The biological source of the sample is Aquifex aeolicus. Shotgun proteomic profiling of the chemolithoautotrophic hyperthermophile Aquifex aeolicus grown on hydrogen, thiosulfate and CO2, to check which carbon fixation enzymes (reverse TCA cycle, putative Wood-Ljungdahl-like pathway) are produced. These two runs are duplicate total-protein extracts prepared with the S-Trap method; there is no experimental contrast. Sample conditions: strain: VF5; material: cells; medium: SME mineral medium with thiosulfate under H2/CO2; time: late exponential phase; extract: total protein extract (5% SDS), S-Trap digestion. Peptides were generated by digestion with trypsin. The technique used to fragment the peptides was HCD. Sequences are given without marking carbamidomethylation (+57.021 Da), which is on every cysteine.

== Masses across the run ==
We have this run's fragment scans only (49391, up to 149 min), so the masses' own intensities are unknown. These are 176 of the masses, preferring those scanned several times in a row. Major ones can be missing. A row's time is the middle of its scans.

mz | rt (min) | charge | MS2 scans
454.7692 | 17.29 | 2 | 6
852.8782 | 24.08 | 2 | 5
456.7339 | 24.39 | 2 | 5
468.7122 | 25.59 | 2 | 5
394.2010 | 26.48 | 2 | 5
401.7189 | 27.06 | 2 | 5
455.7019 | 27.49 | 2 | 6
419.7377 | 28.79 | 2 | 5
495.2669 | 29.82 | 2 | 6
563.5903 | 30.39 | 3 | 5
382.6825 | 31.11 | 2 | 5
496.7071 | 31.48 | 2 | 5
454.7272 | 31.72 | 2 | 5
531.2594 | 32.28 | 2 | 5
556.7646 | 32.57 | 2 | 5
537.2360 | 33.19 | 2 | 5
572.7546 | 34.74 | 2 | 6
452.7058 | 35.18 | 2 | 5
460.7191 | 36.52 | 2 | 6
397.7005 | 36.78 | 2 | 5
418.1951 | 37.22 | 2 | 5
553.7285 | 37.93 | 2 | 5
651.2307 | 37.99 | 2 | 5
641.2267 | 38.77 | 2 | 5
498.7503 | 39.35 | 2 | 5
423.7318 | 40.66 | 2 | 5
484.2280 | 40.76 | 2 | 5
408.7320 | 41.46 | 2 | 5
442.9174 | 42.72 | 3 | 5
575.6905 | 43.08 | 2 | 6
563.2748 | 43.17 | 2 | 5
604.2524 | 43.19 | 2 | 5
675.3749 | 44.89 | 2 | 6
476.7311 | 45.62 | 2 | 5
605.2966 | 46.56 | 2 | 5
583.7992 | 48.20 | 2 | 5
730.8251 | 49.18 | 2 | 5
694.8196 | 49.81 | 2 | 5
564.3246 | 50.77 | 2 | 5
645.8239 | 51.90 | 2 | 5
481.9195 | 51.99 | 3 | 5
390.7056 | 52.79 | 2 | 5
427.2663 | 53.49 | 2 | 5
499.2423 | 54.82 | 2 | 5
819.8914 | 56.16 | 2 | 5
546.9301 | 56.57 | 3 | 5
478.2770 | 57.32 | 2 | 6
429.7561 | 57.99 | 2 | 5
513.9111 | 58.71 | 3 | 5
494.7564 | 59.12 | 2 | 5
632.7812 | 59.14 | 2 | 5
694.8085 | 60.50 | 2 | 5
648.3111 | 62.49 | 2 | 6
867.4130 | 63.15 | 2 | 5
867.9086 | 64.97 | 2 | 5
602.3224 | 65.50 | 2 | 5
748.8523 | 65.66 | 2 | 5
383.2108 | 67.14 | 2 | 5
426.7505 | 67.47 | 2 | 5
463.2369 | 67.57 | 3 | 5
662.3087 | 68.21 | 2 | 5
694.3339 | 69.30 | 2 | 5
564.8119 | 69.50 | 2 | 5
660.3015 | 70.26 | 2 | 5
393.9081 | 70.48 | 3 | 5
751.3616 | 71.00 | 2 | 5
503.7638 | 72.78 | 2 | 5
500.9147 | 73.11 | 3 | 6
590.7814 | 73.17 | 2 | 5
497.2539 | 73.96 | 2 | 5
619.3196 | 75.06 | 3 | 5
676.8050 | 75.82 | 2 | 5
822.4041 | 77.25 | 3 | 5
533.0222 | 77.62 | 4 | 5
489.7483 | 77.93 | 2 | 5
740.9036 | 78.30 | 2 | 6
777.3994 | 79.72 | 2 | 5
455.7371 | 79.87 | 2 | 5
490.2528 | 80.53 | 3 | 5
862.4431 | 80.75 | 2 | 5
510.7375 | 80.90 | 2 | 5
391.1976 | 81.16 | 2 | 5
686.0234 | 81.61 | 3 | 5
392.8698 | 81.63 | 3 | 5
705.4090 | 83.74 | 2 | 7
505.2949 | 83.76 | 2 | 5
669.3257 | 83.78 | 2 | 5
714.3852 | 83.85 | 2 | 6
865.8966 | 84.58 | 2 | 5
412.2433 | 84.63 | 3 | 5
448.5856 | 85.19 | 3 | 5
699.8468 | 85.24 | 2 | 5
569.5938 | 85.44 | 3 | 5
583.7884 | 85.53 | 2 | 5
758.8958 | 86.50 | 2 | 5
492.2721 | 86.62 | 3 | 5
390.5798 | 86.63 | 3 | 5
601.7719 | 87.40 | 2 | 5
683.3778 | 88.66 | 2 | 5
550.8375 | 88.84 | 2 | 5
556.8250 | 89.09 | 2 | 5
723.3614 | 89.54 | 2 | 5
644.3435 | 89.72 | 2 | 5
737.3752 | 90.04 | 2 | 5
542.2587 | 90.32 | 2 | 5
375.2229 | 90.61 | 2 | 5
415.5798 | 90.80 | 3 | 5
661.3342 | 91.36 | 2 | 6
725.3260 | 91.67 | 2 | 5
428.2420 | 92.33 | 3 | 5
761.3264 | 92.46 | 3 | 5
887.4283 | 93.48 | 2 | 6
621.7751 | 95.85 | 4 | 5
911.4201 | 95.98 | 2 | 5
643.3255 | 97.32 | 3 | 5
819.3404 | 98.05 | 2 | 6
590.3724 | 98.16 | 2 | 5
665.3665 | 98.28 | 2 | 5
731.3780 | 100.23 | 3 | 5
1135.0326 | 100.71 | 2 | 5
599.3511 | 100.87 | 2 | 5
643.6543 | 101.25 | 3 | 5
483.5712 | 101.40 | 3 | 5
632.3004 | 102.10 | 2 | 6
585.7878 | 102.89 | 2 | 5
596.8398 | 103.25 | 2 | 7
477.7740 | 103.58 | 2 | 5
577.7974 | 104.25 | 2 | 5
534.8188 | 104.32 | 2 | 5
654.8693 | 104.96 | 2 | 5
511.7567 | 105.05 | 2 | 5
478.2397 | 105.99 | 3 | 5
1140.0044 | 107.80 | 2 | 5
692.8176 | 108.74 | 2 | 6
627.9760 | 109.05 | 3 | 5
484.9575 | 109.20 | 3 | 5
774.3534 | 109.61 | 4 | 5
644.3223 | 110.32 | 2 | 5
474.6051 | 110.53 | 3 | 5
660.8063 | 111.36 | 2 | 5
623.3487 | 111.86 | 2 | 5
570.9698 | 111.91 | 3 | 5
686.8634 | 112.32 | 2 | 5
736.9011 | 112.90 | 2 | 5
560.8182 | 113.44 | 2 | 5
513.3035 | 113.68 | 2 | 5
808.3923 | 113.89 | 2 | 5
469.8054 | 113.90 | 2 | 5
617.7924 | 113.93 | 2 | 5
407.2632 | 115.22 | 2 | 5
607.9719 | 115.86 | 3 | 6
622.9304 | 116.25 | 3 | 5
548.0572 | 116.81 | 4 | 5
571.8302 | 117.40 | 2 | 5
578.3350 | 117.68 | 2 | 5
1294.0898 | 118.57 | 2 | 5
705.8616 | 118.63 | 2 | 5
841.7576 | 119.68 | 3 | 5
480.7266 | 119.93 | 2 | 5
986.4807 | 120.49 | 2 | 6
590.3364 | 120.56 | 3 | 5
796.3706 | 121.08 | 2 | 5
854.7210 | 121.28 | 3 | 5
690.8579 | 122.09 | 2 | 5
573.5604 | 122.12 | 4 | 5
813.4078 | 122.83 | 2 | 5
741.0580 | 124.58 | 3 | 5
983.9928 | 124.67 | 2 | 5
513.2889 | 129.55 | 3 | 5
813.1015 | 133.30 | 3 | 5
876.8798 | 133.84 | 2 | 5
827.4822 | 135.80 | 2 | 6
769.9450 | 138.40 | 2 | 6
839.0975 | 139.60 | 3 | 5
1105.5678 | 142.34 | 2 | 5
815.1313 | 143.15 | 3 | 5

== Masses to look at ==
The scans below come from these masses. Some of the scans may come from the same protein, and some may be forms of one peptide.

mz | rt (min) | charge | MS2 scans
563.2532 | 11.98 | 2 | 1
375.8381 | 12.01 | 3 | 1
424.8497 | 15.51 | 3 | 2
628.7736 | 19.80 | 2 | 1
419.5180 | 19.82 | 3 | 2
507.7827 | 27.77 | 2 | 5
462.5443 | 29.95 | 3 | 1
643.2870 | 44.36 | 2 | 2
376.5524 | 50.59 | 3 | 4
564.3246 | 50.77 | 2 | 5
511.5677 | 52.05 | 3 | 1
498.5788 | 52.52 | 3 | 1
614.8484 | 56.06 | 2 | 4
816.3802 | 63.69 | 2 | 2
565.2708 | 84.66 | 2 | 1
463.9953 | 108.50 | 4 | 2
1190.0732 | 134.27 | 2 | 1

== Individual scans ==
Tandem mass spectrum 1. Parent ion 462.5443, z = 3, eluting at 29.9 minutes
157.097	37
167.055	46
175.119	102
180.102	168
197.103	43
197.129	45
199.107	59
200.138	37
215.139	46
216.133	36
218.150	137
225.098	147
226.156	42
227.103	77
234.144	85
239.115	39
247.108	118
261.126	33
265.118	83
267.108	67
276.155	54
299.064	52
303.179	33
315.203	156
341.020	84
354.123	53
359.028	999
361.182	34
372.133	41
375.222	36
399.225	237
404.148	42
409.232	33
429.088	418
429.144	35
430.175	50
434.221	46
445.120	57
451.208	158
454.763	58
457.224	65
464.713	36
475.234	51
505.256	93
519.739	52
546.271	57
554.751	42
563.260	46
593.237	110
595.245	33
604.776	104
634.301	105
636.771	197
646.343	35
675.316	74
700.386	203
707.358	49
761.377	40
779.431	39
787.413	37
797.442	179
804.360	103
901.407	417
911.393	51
Possible sequences:
1) LM(ox)SHPEEACPAK, probability 99%
Protein: Alkyl hydroperoxide reductase C (ahpC1, O66779)
Peak identities: b2-CH4SO at 197.129 | y2-H2O at 200.138 | y2 at 218.150 | b2 at 261.126 | y3 at 315.203 | internal M(ox)SH-H2O at 354.123 | internal M(ox)SH at 372.133 | y8++ at 451.208 | y4-H2O at 457.224 | y4 at 475.234 | y9++ at 519.739 | y5 at 546.271 | y10++ at 563.260 | y11-CH4SO++ at 604.776 | y11++ at 636.771 | y6 at 675.316 | y7 at 804.360 | y8 at 901.407 | b8 at 911.393

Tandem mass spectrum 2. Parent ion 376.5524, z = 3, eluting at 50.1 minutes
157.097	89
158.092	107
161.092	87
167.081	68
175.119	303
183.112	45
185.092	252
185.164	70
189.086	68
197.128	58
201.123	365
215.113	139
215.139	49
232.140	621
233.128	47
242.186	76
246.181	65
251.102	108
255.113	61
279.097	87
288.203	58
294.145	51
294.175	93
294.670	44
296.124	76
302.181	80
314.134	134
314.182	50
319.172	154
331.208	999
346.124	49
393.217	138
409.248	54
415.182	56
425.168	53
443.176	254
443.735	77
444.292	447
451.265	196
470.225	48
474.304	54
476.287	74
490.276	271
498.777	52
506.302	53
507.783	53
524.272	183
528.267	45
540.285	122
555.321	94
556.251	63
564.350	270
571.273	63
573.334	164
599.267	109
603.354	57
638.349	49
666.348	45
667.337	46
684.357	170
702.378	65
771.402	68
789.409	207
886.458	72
Possible sequences:
1) LKPSEELVGR, probability 99%
Protein: Alkyl hydroperoxide reductase C (ahpC1, O66779)
Peak identities: internal VG at 157.097 | y1-NH3 at 158.092 | internal PS-H2O at 167.081 | y1 at 175.119 | internal PS at 185.092 | y2-NH3 at 215.113 | y2 at 232.140 | b2 at 242.186 | internal PSE-H2O at 296.124 | internal PSE at 314.134 | y3-NH3 at 314.182 | y3 at 331.208 | internal SEE at 346.124 | b4-NH3 at 409.248 | internal PSEE at 443.176 | y8++ at 443.735 | y4 at 444.292 | y9-H2O++ at 498.777 | y9++ at 507.783 | y5 at 573.334 | b6-H2O at 666.348 | b6 at 684.357 | y6 at 702.378 | y7-H2O at 771.402 | y7 at 789.409 | y8 at 886.458

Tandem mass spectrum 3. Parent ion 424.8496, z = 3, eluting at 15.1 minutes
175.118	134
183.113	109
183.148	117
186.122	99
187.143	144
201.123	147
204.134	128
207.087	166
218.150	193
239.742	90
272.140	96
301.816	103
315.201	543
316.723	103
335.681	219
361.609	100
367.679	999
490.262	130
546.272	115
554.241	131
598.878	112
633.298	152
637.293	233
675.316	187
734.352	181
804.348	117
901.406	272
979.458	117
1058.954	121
Compared with scan 1, this peptide measures about 113.08 Da lighter. The peaks in common include scan 1's y2, y3, y5, y6, y7 and y8.
Possible sequences:
1) M(ox)SHPEEACPAK, probability 98%
Protein: Alkyl hydroperoxide reductase C (ahpC1, O66779)
Peak identities: y2-NH3 at 201.123 | y2 at 218.150 | y3 at 315.201 | y5 at 546.272 | y10-H2O++ at 554.241 | y6 at 675.316 | y7 at 804.348 | y8 at 901.406

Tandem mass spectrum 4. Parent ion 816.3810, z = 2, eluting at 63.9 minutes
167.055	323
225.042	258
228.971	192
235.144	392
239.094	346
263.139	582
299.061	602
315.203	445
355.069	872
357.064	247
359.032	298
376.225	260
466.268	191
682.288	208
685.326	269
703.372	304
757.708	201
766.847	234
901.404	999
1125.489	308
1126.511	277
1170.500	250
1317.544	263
Possible sequences:
1) VYLMSHPEEACPAK, probability 90%
Protein: Alkyl hydroperoxide reductase C (ahpC1, O66779)
Peak identities: a2 at 235.144 | b2 at 263.139 | y3 at 315.203 | b3 at 376.225 | y12++ at 685.326 | y13++ at 766.847 | y8 at 901.404 | y10 at 1125.489 | b11 at 1317.544

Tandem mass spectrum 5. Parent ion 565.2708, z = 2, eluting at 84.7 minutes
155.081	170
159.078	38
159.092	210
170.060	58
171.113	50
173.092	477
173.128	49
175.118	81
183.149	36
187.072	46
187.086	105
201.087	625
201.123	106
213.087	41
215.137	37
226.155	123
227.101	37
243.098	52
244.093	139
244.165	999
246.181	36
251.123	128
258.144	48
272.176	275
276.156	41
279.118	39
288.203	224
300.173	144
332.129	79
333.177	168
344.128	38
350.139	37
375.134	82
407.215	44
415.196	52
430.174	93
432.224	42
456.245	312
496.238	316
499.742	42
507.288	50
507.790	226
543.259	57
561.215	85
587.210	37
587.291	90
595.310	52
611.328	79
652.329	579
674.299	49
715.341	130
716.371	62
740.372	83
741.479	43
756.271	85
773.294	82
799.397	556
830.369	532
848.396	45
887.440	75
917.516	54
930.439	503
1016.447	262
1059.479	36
Possible sequences:
1) (ac)-AEFEDAHLR, probability 90%
Protein: PilZ domain-containing protein (aq_1687, O67595)
Peak identities: y1 at 175.118 | b2 at 243.098 | y2 at 288.203 | y8-H2O++ at 499.742 | y5 at 611.328 | y6 at 740.372 | y7 at 887.440

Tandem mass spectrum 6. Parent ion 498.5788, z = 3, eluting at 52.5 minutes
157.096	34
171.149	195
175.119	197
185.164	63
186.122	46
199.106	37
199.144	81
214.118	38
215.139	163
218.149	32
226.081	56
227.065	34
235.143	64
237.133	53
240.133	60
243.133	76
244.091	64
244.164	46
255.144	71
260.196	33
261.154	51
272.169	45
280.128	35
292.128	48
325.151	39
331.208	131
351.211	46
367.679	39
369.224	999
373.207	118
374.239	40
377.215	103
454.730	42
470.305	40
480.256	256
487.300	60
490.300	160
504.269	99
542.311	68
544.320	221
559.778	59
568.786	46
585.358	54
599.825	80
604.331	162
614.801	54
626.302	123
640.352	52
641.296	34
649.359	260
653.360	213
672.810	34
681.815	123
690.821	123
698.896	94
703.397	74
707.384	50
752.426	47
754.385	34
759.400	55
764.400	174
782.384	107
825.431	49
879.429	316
Possible sequences:
1) IEDEKDGYGGVGVR, probability 99%
Protein: PilZ domain-containing protein (aq_1687, O67595)
Peak identities: y1 at 175.119 | internal GGV at 214.118 | a2 at 215.139 | b2 at 243.133 | y3 at 331.208 | y5 at 487.300 | y10++ at 504.269 | y6 at 544.320 | y11-H2O++ at 559.778 | y11++ at 568.786 | y12++ at 626.302 | y13-H2O++ at 681.815 | y13++ at 690.821 | y7 at 707.384 | y8 at 764.400 | y9 at 879.429

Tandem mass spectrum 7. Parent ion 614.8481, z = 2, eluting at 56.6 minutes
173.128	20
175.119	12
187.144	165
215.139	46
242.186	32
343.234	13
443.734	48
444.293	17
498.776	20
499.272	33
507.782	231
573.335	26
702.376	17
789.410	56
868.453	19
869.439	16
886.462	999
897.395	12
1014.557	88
Against scan 2, the neutral mass is about 101.05 Da heavier. The peaks in common include scan 2's y1, y4, y5, y6, y7, y8, y8++ and y9++. Shifted by that mass: that scan's b2 to 343.234 (b3 here).
Possible sequences:
1) TLKPSEELVGR, probability 99%
Protein: Alkyl hydroperoxide reductase C (ahpC1, O66779)
Peak identities: y1 at 175.119 | a2 at 187.144 | b2 at 215.139 | internal LK at 242.186 | b3 at 343.234 | y8++ at 443.734 | y4 at 444.293 | y9-H2O++ at 498.776 | y9-NH3++ at 499.272 | y9++ at 507.782 | y5 at 573.335 | y6 at 702.376 | y7 at 789.410 | y8-H2O at 868.453 | y8-NH3 at 869.439 | y8 at 886.462 | y9 at 1014.557

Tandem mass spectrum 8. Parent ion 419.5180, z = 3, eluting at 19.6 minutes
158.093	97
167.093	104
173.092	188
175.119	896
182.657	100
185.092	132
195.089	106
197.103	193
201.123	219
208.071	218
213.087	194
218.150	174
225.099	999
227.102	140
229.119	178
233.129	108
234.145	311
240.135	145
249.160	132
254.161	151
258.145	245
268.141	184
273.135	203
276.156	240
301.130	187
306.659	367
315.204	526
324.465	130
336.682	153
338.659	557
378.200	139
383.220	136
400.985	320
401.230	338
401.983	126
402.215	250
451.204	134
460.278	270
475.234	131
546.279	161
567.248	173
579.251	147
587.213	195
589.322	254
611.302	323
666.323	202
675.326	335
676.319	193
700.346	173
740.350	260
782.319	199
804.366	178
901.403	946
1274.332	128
Against scan 3, this peptide measures about 15.99 Da lighter. Shared peaks include that scan's y2, y3, y5, y6, y7 and y8.
Possible sequences:
1) MSHPEEACPAK, probability 99%
Protein: Alkyl hydroperoxide reductase C (ahpC1, O66779)
Peak identities: y2-NH3 at 201.123 | y2 at 218.150 | b4++ at 227.102 | y3 at 315.204 | y8++ at 451.204 | y4 at 475.234 | y5 at 546.279 | internal PEEAC at 587.213 | y6 at 675.326 | b7 at 782.319 | y7 at 804.366 | y8 at 901.403

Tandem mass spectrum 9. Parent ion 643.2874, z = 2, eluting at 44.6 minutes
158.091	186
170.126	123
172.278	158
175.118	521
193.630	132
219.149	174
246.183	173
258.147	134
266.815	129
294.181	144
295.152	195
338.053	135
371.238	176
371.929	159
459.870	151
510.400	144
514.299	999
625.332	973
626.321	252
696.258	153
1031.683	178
Possible sequences: no reliable match

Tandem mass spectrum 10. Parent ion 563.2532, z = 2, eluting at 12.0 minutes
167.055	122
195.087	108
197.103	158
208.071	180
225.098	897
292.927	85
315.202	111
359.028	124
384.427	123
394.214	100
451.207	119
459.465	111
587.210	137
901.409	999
Compared with scan 8, this peptide measures about 131.04 Da lighter. Recurring here: that scan's y3, y8 and y8++.
Possible sequences:
1) SHPEEACPAK, probability 60%
2) none of these, probability 40%
Protein: Alkyl hydroperoxide reductase C (ahpC1, O66779), if the peptide is right
Peak identities: a2 at 197.103 | b2 at 225.098 | y3 at 315.202 | y8++ at 451.207 | internal PEEAC at 587.210 | y8 at 901.409

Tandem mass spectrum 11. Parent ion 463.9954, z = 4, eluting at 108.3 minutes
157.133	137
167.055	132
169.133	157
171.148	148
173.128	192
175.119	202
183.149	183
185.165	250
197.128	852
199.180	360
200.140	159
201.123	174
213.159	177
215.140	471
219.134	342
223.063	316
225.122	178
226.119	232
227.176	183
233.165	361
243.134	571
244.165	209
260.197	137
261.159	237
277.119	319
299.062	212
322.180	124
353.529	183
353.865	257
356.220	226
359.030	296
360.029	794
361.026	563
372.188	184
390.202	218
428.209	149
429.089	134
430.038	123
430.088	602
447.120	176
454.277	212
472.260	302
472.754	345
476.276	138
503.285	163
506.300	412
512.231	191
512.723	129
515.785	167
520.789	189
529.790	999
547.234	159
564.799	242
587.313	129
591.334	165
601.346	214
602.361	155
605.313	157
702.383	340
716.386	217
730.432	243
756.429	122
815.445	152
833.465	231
Possible sequences:
1) IELFEYPQELHHGIK, probability 99%
Protein: PilZ domain-containing protein (aq_1687, O67595)
Peak identities: a2 at 215.140 | b2-H2O at 225.122 | b2 at 243.134 | y2 at 260.197 | y9+++ at 353.529 | b3 at 356.220 | internal ELF at 390.202 | y4 at 454.277 | y8-H2O++ at 472.260 | y8-NH3++ at 472.754 | b4 at 503.285 | y9-H2O++ at 520.789 | y9++ at 529.790 | y5 at 591.334 | y7-H2O at 815.445 | y7 at 833.465

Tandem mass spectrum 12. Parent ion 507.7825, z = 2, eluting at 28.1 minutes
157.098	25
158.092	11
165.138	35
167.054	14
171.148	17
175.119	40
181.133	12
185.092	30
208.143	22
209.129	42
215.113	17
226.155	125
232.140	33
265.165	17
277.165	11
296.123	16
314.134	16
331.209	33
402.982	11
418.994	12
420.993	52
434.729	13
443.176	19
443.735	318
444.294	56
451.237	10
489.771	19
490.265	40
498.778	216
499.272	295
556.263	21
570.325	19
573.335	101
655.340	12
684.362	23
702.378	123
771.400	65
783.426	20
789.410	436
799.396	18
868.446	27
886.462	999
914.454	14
Relative to scan 2, this peptide measures about 113.08 Da lighter. Shared peaks include scan 2's y2, y3, y4, y5, y6, y7, y8 and y8++.
Possible sequences:
1) KPSEELVGR, probability 99%
Protein: Alkyl hydroperoxide reductase C (ahpC1, O66779)
Peak identities: internal VG at 157.098 | y1-NH3 at 158.092 | y1 at 175.119 | internal PS at 185.092 | b2-H2O at 208.143 | b2-NH3 at 209.129 | y2-NH3 at 215.113 | b2 at 226.155 | y2 at 232.140 | internal PSE-H2O at 296.123 | internal PSE at 314.134 | y3 at 331.209 | y8-H2O++ at 434.729 | internal PSEE at 443.176 | y8++ at 443.735 | y4 at 444.294 | parent-H2O++ at 498.778 | parent-NH3++ at 499.272 | internal PSEEL at 556.263 | y5 at 573.335 | b6 at 684.362 | y6 at 702.378 | y7-H2O at 771.400 | b7 at 783.426 | y7 at 789.410 | y8-H2O at 868.446 | y8 at 886.462

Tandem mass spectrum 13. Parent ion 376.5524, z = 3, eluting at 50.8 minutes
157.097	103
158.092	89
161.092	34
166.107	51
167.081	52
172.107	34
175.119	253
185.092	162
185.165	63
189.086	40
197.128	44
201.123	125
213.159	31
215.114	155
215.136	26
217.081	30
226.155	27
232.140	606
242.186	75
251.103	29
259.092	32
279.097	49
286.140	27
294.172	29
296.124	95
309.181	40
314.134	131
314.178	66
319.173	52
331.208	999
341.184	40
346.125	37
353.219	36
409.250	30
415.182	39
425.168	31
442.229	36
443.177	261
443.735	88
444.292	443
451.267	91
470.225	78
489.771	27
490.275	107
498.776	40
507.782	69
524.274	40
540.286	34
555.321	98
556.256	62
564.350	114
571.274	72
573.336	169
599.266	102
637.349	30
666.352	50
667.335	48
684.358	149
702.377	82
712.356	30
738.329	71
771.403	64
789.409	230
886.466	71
Same precursor as scan 2. Shared peaks include scan 2's y3, y4, y5, y6, y7, y8, y8++ and y9++.
Possible sequences:
1) LKPSEELVGR, probability 99%
Protein: Alkyl hydroperoxide reductase C (ahpC1, O66779)
Peak identities: internal VG at 157.097 | y1-NH3 at 158.092 | y3++ at 166.107 | internal PS-H2O at 167.081 | y1 at 175.119 | internal PS at 185.092 | internal LV-CO at 185.165 | internal SE-CO at 189.086 | internal LV at 213.159 | y2-NH3 at 215.114 | internal SE at 217.081 | internal KP at 226.155 | y2 at 232.140 | b2 at 242.186 | internal EE at 259.092 | internal PSE-H2O at 296.124 | internal PSE at 314.134 | y3 at 331.208 | internal SEE at 346.125 | internal KPSE at 442.229 | internal PSEE at 443.177 | y8++ at 443.735 | y4 at 444.292 | y9-H2O++ at 498.776 | y9++ at 507.782 | y5 at 573.336 | b6-H2O at 666.352 | b6-NH3 at 667.335 | b6 at 684.358 | y6 at 702.377 | y7-H2O at 771.403 | y7 at 789.409 | y8 at 886.466

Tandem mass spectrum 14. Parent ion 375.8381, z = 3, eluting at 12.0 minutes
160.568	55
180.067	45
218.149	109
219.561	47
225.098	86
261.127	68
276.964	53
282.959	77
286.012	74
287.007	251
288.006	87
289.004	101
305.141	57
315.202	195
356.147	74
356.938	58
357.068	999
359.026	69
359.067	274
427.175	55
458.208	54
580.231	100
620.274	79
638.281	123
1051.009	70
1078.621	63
Possible sequences:
1) SHPEEACPAK, probability 80%
2) none of these, probability 20%
Protein: Alkyl hydroperoxide reductase C (ahpC1, O66779), if the peptide is right
Peak identities: y2 at 218.149 | b2 at 225.098 | y3 at 315.202 | y4-NH3 at 458.208 | b5 at 580.231

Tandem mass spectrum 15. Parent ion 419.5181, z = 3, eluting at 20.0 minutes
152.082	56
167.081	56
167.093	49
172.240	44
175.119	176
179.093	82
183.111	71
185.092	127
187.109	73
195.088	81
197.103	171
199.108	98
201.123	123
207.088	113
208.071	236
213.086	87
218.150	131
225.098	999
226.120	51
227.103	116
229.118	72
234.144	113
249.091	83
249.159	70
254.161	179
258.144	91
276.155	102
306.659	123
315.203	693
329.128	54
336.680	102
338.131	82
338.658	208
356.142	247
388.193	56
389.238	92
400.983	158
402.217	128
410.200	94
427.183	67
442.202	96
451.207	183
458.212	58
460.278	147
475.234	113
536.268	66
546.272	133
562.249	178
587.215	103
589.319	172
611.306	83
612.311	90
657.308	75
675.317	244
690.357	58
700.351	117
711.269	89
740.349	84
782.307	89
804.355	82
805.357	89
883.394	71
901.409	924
The same precursor as scan 8 and at about the same time. The peaks in common include that scan's y2, y3, y4, y5, y6, y7, y8 and y8++.
Possible sequences:
1) MSHPEEACPAK, probability 99%
Protein: Alkyl hydroperoxide reductase C (ahpC1, O66779)
Peak identities: y2-NH3 at 201.123 | y2 at 218.150 | b4++ at 227.103 | y3 at 315.203 | internal ACP at 329.128 | b3-H2O at 338.131 | b3 at 356.142 | internal PEEA at 427.183 | y8-H2O++ at 442.202 | y8++ at 451.207 | y4-NH3 at 458.212 | y4 at 475.234 | y5 at 546.272 | internal PEEAC at 587.215 | y6-H2O at 657.308 | y6 at 675.317 | b6 at 711.269 | b7 at 782.307 | y7 at 804.355 | y8-H2O at 883.394 | y8 at 901.409

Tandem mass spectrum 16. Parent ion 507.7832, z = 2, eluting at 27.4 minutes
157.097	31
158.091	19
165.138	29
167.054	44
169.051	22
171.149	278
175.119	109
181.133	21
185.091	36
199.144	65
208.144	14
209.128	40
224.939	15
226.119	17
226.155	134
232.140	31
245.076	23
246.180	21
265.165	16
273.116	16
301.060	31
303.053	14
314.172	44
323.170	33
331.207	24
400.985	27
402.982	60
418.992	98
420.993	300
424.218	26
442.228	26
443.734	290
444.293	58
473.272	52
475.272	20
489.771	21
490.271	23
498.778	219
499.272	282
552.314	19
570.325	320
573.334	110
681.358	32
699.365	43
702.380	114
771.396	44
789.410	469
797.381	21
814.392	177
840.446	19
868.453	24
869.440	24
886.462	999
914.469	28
The same precursor as scan 12. The peaks in common include that scan's y2, y3, y4, y5, y6, y7, y8 and y8++.
Possible sequences:
1) KPSEELVGR, probability 99%
Protein: Alkyl hydroperoxide reductase C (ahpC1, O66779)
Peak identities: internal VG at 157.097 | y1-NH3 at 158.091 | y1 at 175.119 | internal PS at 185.091 | b2-H2O at 208.144 | b2-NH3 at 209.128 | b2 at 226.155 | y2 at 232.140 | y3 at 331.207 | b4-H2O at 424.218 | b4 at 442.228 | y8++ at 443.734 | y4 at 444.293 | parent-H2O++ at 498.778 | parent-NH3++ at 499.272 | y5 at 573.334 | y6 at 702.380 | y7-H2O at 771.396 | y7 at 789.410 | b8 at 840.446 | y8-H2O at 868.453 | y8-NH3 at 869.440 | y8 at 886.462

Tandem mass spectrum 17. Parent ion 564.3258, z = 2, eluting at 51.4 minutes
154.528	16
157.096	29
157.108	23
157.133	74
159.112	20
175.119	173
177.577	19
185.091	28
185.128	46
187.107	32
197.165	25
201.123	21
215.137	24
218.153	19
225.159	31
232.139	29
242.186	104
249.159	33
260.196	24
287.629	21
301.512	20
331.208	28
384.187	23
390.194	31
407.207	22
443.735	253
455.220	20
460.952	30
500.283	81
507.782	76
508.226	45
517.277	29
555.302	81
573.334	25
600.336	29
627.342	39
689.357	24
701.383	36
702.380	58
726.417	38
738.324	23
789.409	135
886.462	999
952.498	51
The same neutral mass as scan 2, at another charge. The peaks in common include that scan's y2, y3, y5, y6, y7, y8, y8++ and y9++.
Possible sequences:
1) LKPSEELVGR, probability 99%
Protein: Alkyl hydroperoxide reductase C (ahpC1, O66779)
Peak identities: internal VG at 157.096 | y1-H2O at 157.108 | y1 at 175.119 | internal PS at 185.091 | b2-NH3 at 225.159 | y2 at 232.139 | b2 at 242.186 | y3 at 331.208 | y8++ at 443.735 | y9++ at 507.782 | y5 at 573.334 | y6 at 702.380 | y7 at 789.409 | y8 at 886.462

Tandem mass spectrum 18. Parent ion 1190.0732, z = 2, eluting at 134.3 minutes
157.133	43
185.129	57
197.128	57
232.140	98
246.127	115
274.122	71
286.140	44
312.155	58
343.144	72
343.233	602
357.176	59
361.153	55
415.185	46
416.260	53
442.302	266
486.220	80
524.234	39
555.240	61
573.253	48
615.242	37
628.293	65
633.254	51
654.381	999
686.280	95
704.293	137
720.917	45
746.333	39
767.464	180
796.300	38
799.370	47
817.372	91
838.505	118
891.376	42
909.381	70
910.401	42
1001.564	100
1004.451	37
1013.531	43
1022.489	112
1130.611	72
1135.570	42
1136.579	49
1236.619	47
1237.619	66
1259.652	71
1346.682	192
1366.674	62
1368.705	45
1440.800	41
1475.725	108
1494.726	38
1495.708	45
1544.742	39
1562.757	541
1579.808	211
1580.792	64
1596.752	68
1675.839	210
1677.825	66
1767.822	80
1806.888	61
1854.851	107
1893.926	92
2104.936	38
Possible sequences:
1) ALGDESMISESEEYALPDVPVK, probability 90%
Protein: PilZ domain-containing protein (aq_1687, O67595)
Peak identities: a2 at 157.133 | b2 at 185.129 | internal VP at 197.128 | internal LGD at 286.140 | internal PDV at 312.155 | y3 at 343.233 | b4 at 357.176 | internal LGDE at 415.185 | y4 at 442.302 | b5 at 486.220 | b6-H2O at 555.240 | b6 at 573.253 | y6 at 654.381 | b7-H2O at 686.280 | b7 at 704.293 | y7 at 767.464 | b8-H2O at 799.370 | b8 at 817.372 | y8 at 838.505 | y9 at 1001.564 | y10 at 1130.611 | y11 at 1259.652 | y12 at 1346.682 | y13 at 1475.725 | y14-H2O at 1544.742 | y14 at 1562.757 | y15 at 1675.839 | y16 at 1806.888 | y17 at 1893.926

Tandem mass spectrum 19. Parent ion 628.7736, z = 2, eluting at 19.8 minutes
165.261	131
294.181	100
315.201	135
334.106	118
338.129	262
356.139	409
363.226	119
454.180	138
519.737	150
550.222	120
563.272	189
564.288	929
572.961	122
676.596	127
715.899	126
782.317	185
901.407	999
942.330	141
The same neutral mass as scan 15, in a different charge state and at about the same time. Recurring here: scan 15's b3, b7, y3 and y8.
Possible sequences:
1) MSHPEEACPAK, probability 90%
Protein: Alkyl hydroperoxide reductase C (ahpC1, O66779)
Peak identities: y3 at 315.201 | b3-H2O at 338.129 | b3 at 356.139 | y9++ at 519.737 | b7 at 782.317 | y8 at 901.407 | b8 at 942.330

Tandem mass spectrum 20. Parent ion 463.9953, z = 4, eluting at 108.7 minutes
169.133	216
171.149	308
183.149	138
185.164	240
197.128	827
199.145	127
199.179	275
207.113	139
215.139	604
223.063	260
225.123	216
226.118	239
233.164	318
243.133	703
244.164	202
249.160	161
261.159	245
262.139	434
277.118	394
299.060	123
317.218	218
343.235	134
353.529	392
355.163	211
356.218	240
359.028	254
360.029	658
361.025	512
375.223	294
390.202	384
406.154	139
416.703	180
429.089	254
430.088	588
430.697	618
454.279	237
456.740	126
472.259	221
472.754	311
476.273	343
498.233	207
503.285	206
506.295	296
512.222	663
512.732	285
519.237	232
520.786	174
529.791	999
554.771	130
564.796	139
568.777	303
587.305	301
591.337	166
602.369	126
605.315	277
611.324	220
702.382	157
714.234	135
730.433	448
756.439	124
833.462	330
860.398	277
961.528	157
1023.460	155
Same precursor as scan 11 and at about the same time. Recurring here: that scan's b2, b3, b4, y4, y5, y7, y9++ and y9+++.
Possible sequences:
1) IELFEYPQELHHGIK, probability 99%
Protein: PilZ domain-containing protein (aq_1687, O67595)
Peak identities: a2 at 215.139 | b2-H2O at 225.123 | b2 at 243.133 | y3 at 317.218 | y9+++ at 353.529 | internal PQE at 355.163 | b3 at 356.218 | internal ELF at 390.202 | y4 at 454.279 | y8-H2O++ at 472.259 | y8-NH3++ at 472.754 | b4 at 503.285 | y9-H2O++ at 520.786 | y9++ at 529.791 | y5 at 591.337 | y10++ at 611.324 | y7 at 833.462 | y8 at 961.528

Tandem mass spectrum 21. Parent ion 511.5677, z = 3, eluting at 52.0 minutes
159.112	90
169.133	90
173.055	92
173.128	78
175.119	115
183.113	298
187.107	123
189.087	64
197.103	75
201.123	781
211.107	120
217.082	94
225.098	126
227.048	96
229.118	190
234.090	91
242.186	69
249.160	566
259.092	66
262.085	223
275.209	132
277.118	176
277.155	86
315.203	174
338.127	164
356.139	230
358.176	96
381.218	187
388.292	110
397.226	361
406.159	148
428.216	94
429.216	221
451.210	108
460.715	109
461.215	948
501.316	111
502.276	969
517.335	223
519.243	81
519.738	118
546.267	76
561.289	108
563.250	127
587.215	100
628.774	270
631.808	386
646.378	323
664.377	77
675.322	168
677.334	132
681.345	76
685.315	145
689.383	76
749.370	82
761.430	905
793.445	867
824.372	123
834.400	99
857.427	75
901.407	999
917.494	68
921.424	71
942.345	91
Against scan 4, this peptide measures about 99.07 Da lighter. Shared peaks include that scan's y3, y8 and y12++. Moved by the same mass: scan 4's b3 to 277.155 (b2 here).
Possible sequences:
1) YLMSHPEEACPAK, probability 99%
Protein: Alkyl hydroperoxide reductase C (ahpC1, O66779)
Peak identities: y2-NH3 at 201.123 | a2 at 249.160 | b2 at 277.155 | y3 at 315.203 | internal MSH-H2O at 338.127 | internal MSH at 356.139 | y8++ at 451.210 | y9++ at 519.738 | y5 at 546.267 | y10++ at 563.250 | internal PEEAC at 587.215 | y11++ at 628.774 | y12++ at 685.315 | y8 at 901.407

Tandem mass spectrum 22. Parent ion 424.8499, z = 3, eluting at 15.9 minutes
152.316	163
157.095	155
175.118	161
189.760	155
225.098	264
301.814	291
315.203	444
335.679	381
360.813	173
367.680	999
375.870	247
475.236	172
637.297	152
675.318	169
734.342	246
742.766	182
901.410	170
The same precursor as scan 3. Shared peaks include scan 3's y3, y6 and y8.
Possible sequences:
1) M(ox)SHPEEACPAK, probability 90%
Protein: Alkyl hydroperoxide reductase C (ahpC1, O66779)
Peak identities: y3 at 315.203 | y4 at 475.236 | y6 at 675.318 | y8 at 901.410

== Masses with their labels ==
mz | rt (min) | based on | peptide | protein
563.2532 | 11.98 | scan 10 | SHPEEACPAK (uncertain) | ahpC1, if the peptide is right
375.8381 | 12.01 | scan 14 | SHPEEACPAK (uncertain) | ahpC1, if the peptide is right
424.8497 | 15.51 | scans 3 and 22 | M(ox)SHPEEACPAK | ahpC1
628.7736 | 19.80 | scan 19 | MSHPEEACPAK | ahpC1
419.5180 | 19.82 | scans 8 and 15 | MSHPEEACPAK | ahpC1
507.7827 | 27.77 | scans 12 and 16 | KPSEELVGR | ahpC1
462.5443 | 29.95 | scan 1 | LM(ox)SHPEEACPAK | ahpC1
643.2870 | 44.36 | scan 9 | unassigned | -
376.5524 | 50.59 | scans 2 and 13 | LKPSEELVGR | ahpC1
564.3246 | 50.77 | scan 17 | LKPSEELVGR | ahpC1
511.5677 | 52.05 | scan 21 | YLMSHPEEACPAK | ahpC1
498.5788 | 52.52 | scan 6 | IEDEKDGYGGVGVR | PilZ domain-containing protein (O67595)
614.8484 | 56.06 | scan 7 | TLKPSEELVGR | ahpC1
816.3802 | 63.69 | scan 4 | VYLMSHPEEACPAK | ahpC1
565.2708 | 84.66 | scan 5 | (ac)-AEFEDAHLR | PilZ domain-containing protein (O67595)
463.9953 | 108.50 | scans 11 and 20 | IELFEYPQELHHGIK | PilZ domain-containing protein (O67595)
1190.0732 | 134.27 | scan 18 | ALGDESMISESEEYALPDVPVK | PilZ domain-containing protein (O67595)

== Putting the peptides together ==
- Scans 1, 2, 3, 4, 7, 8, 12, 13, 15, 16, 17, 19, 21 and 22: 7 peptides of Alkyl hydroperoxide reductase C (ahpC1, O66779). These scans cover residues 174-187 and 194-204 of its 211 residues. Scans 10 and 14 may belong here too.
- Scans 5, 6, 11, 18 and 20: 4 peptides of PilZ domain-containing protein (aq_1687, O67595). These scans cover residues 2-10, 218-231 and 422-458 of its 480 residues.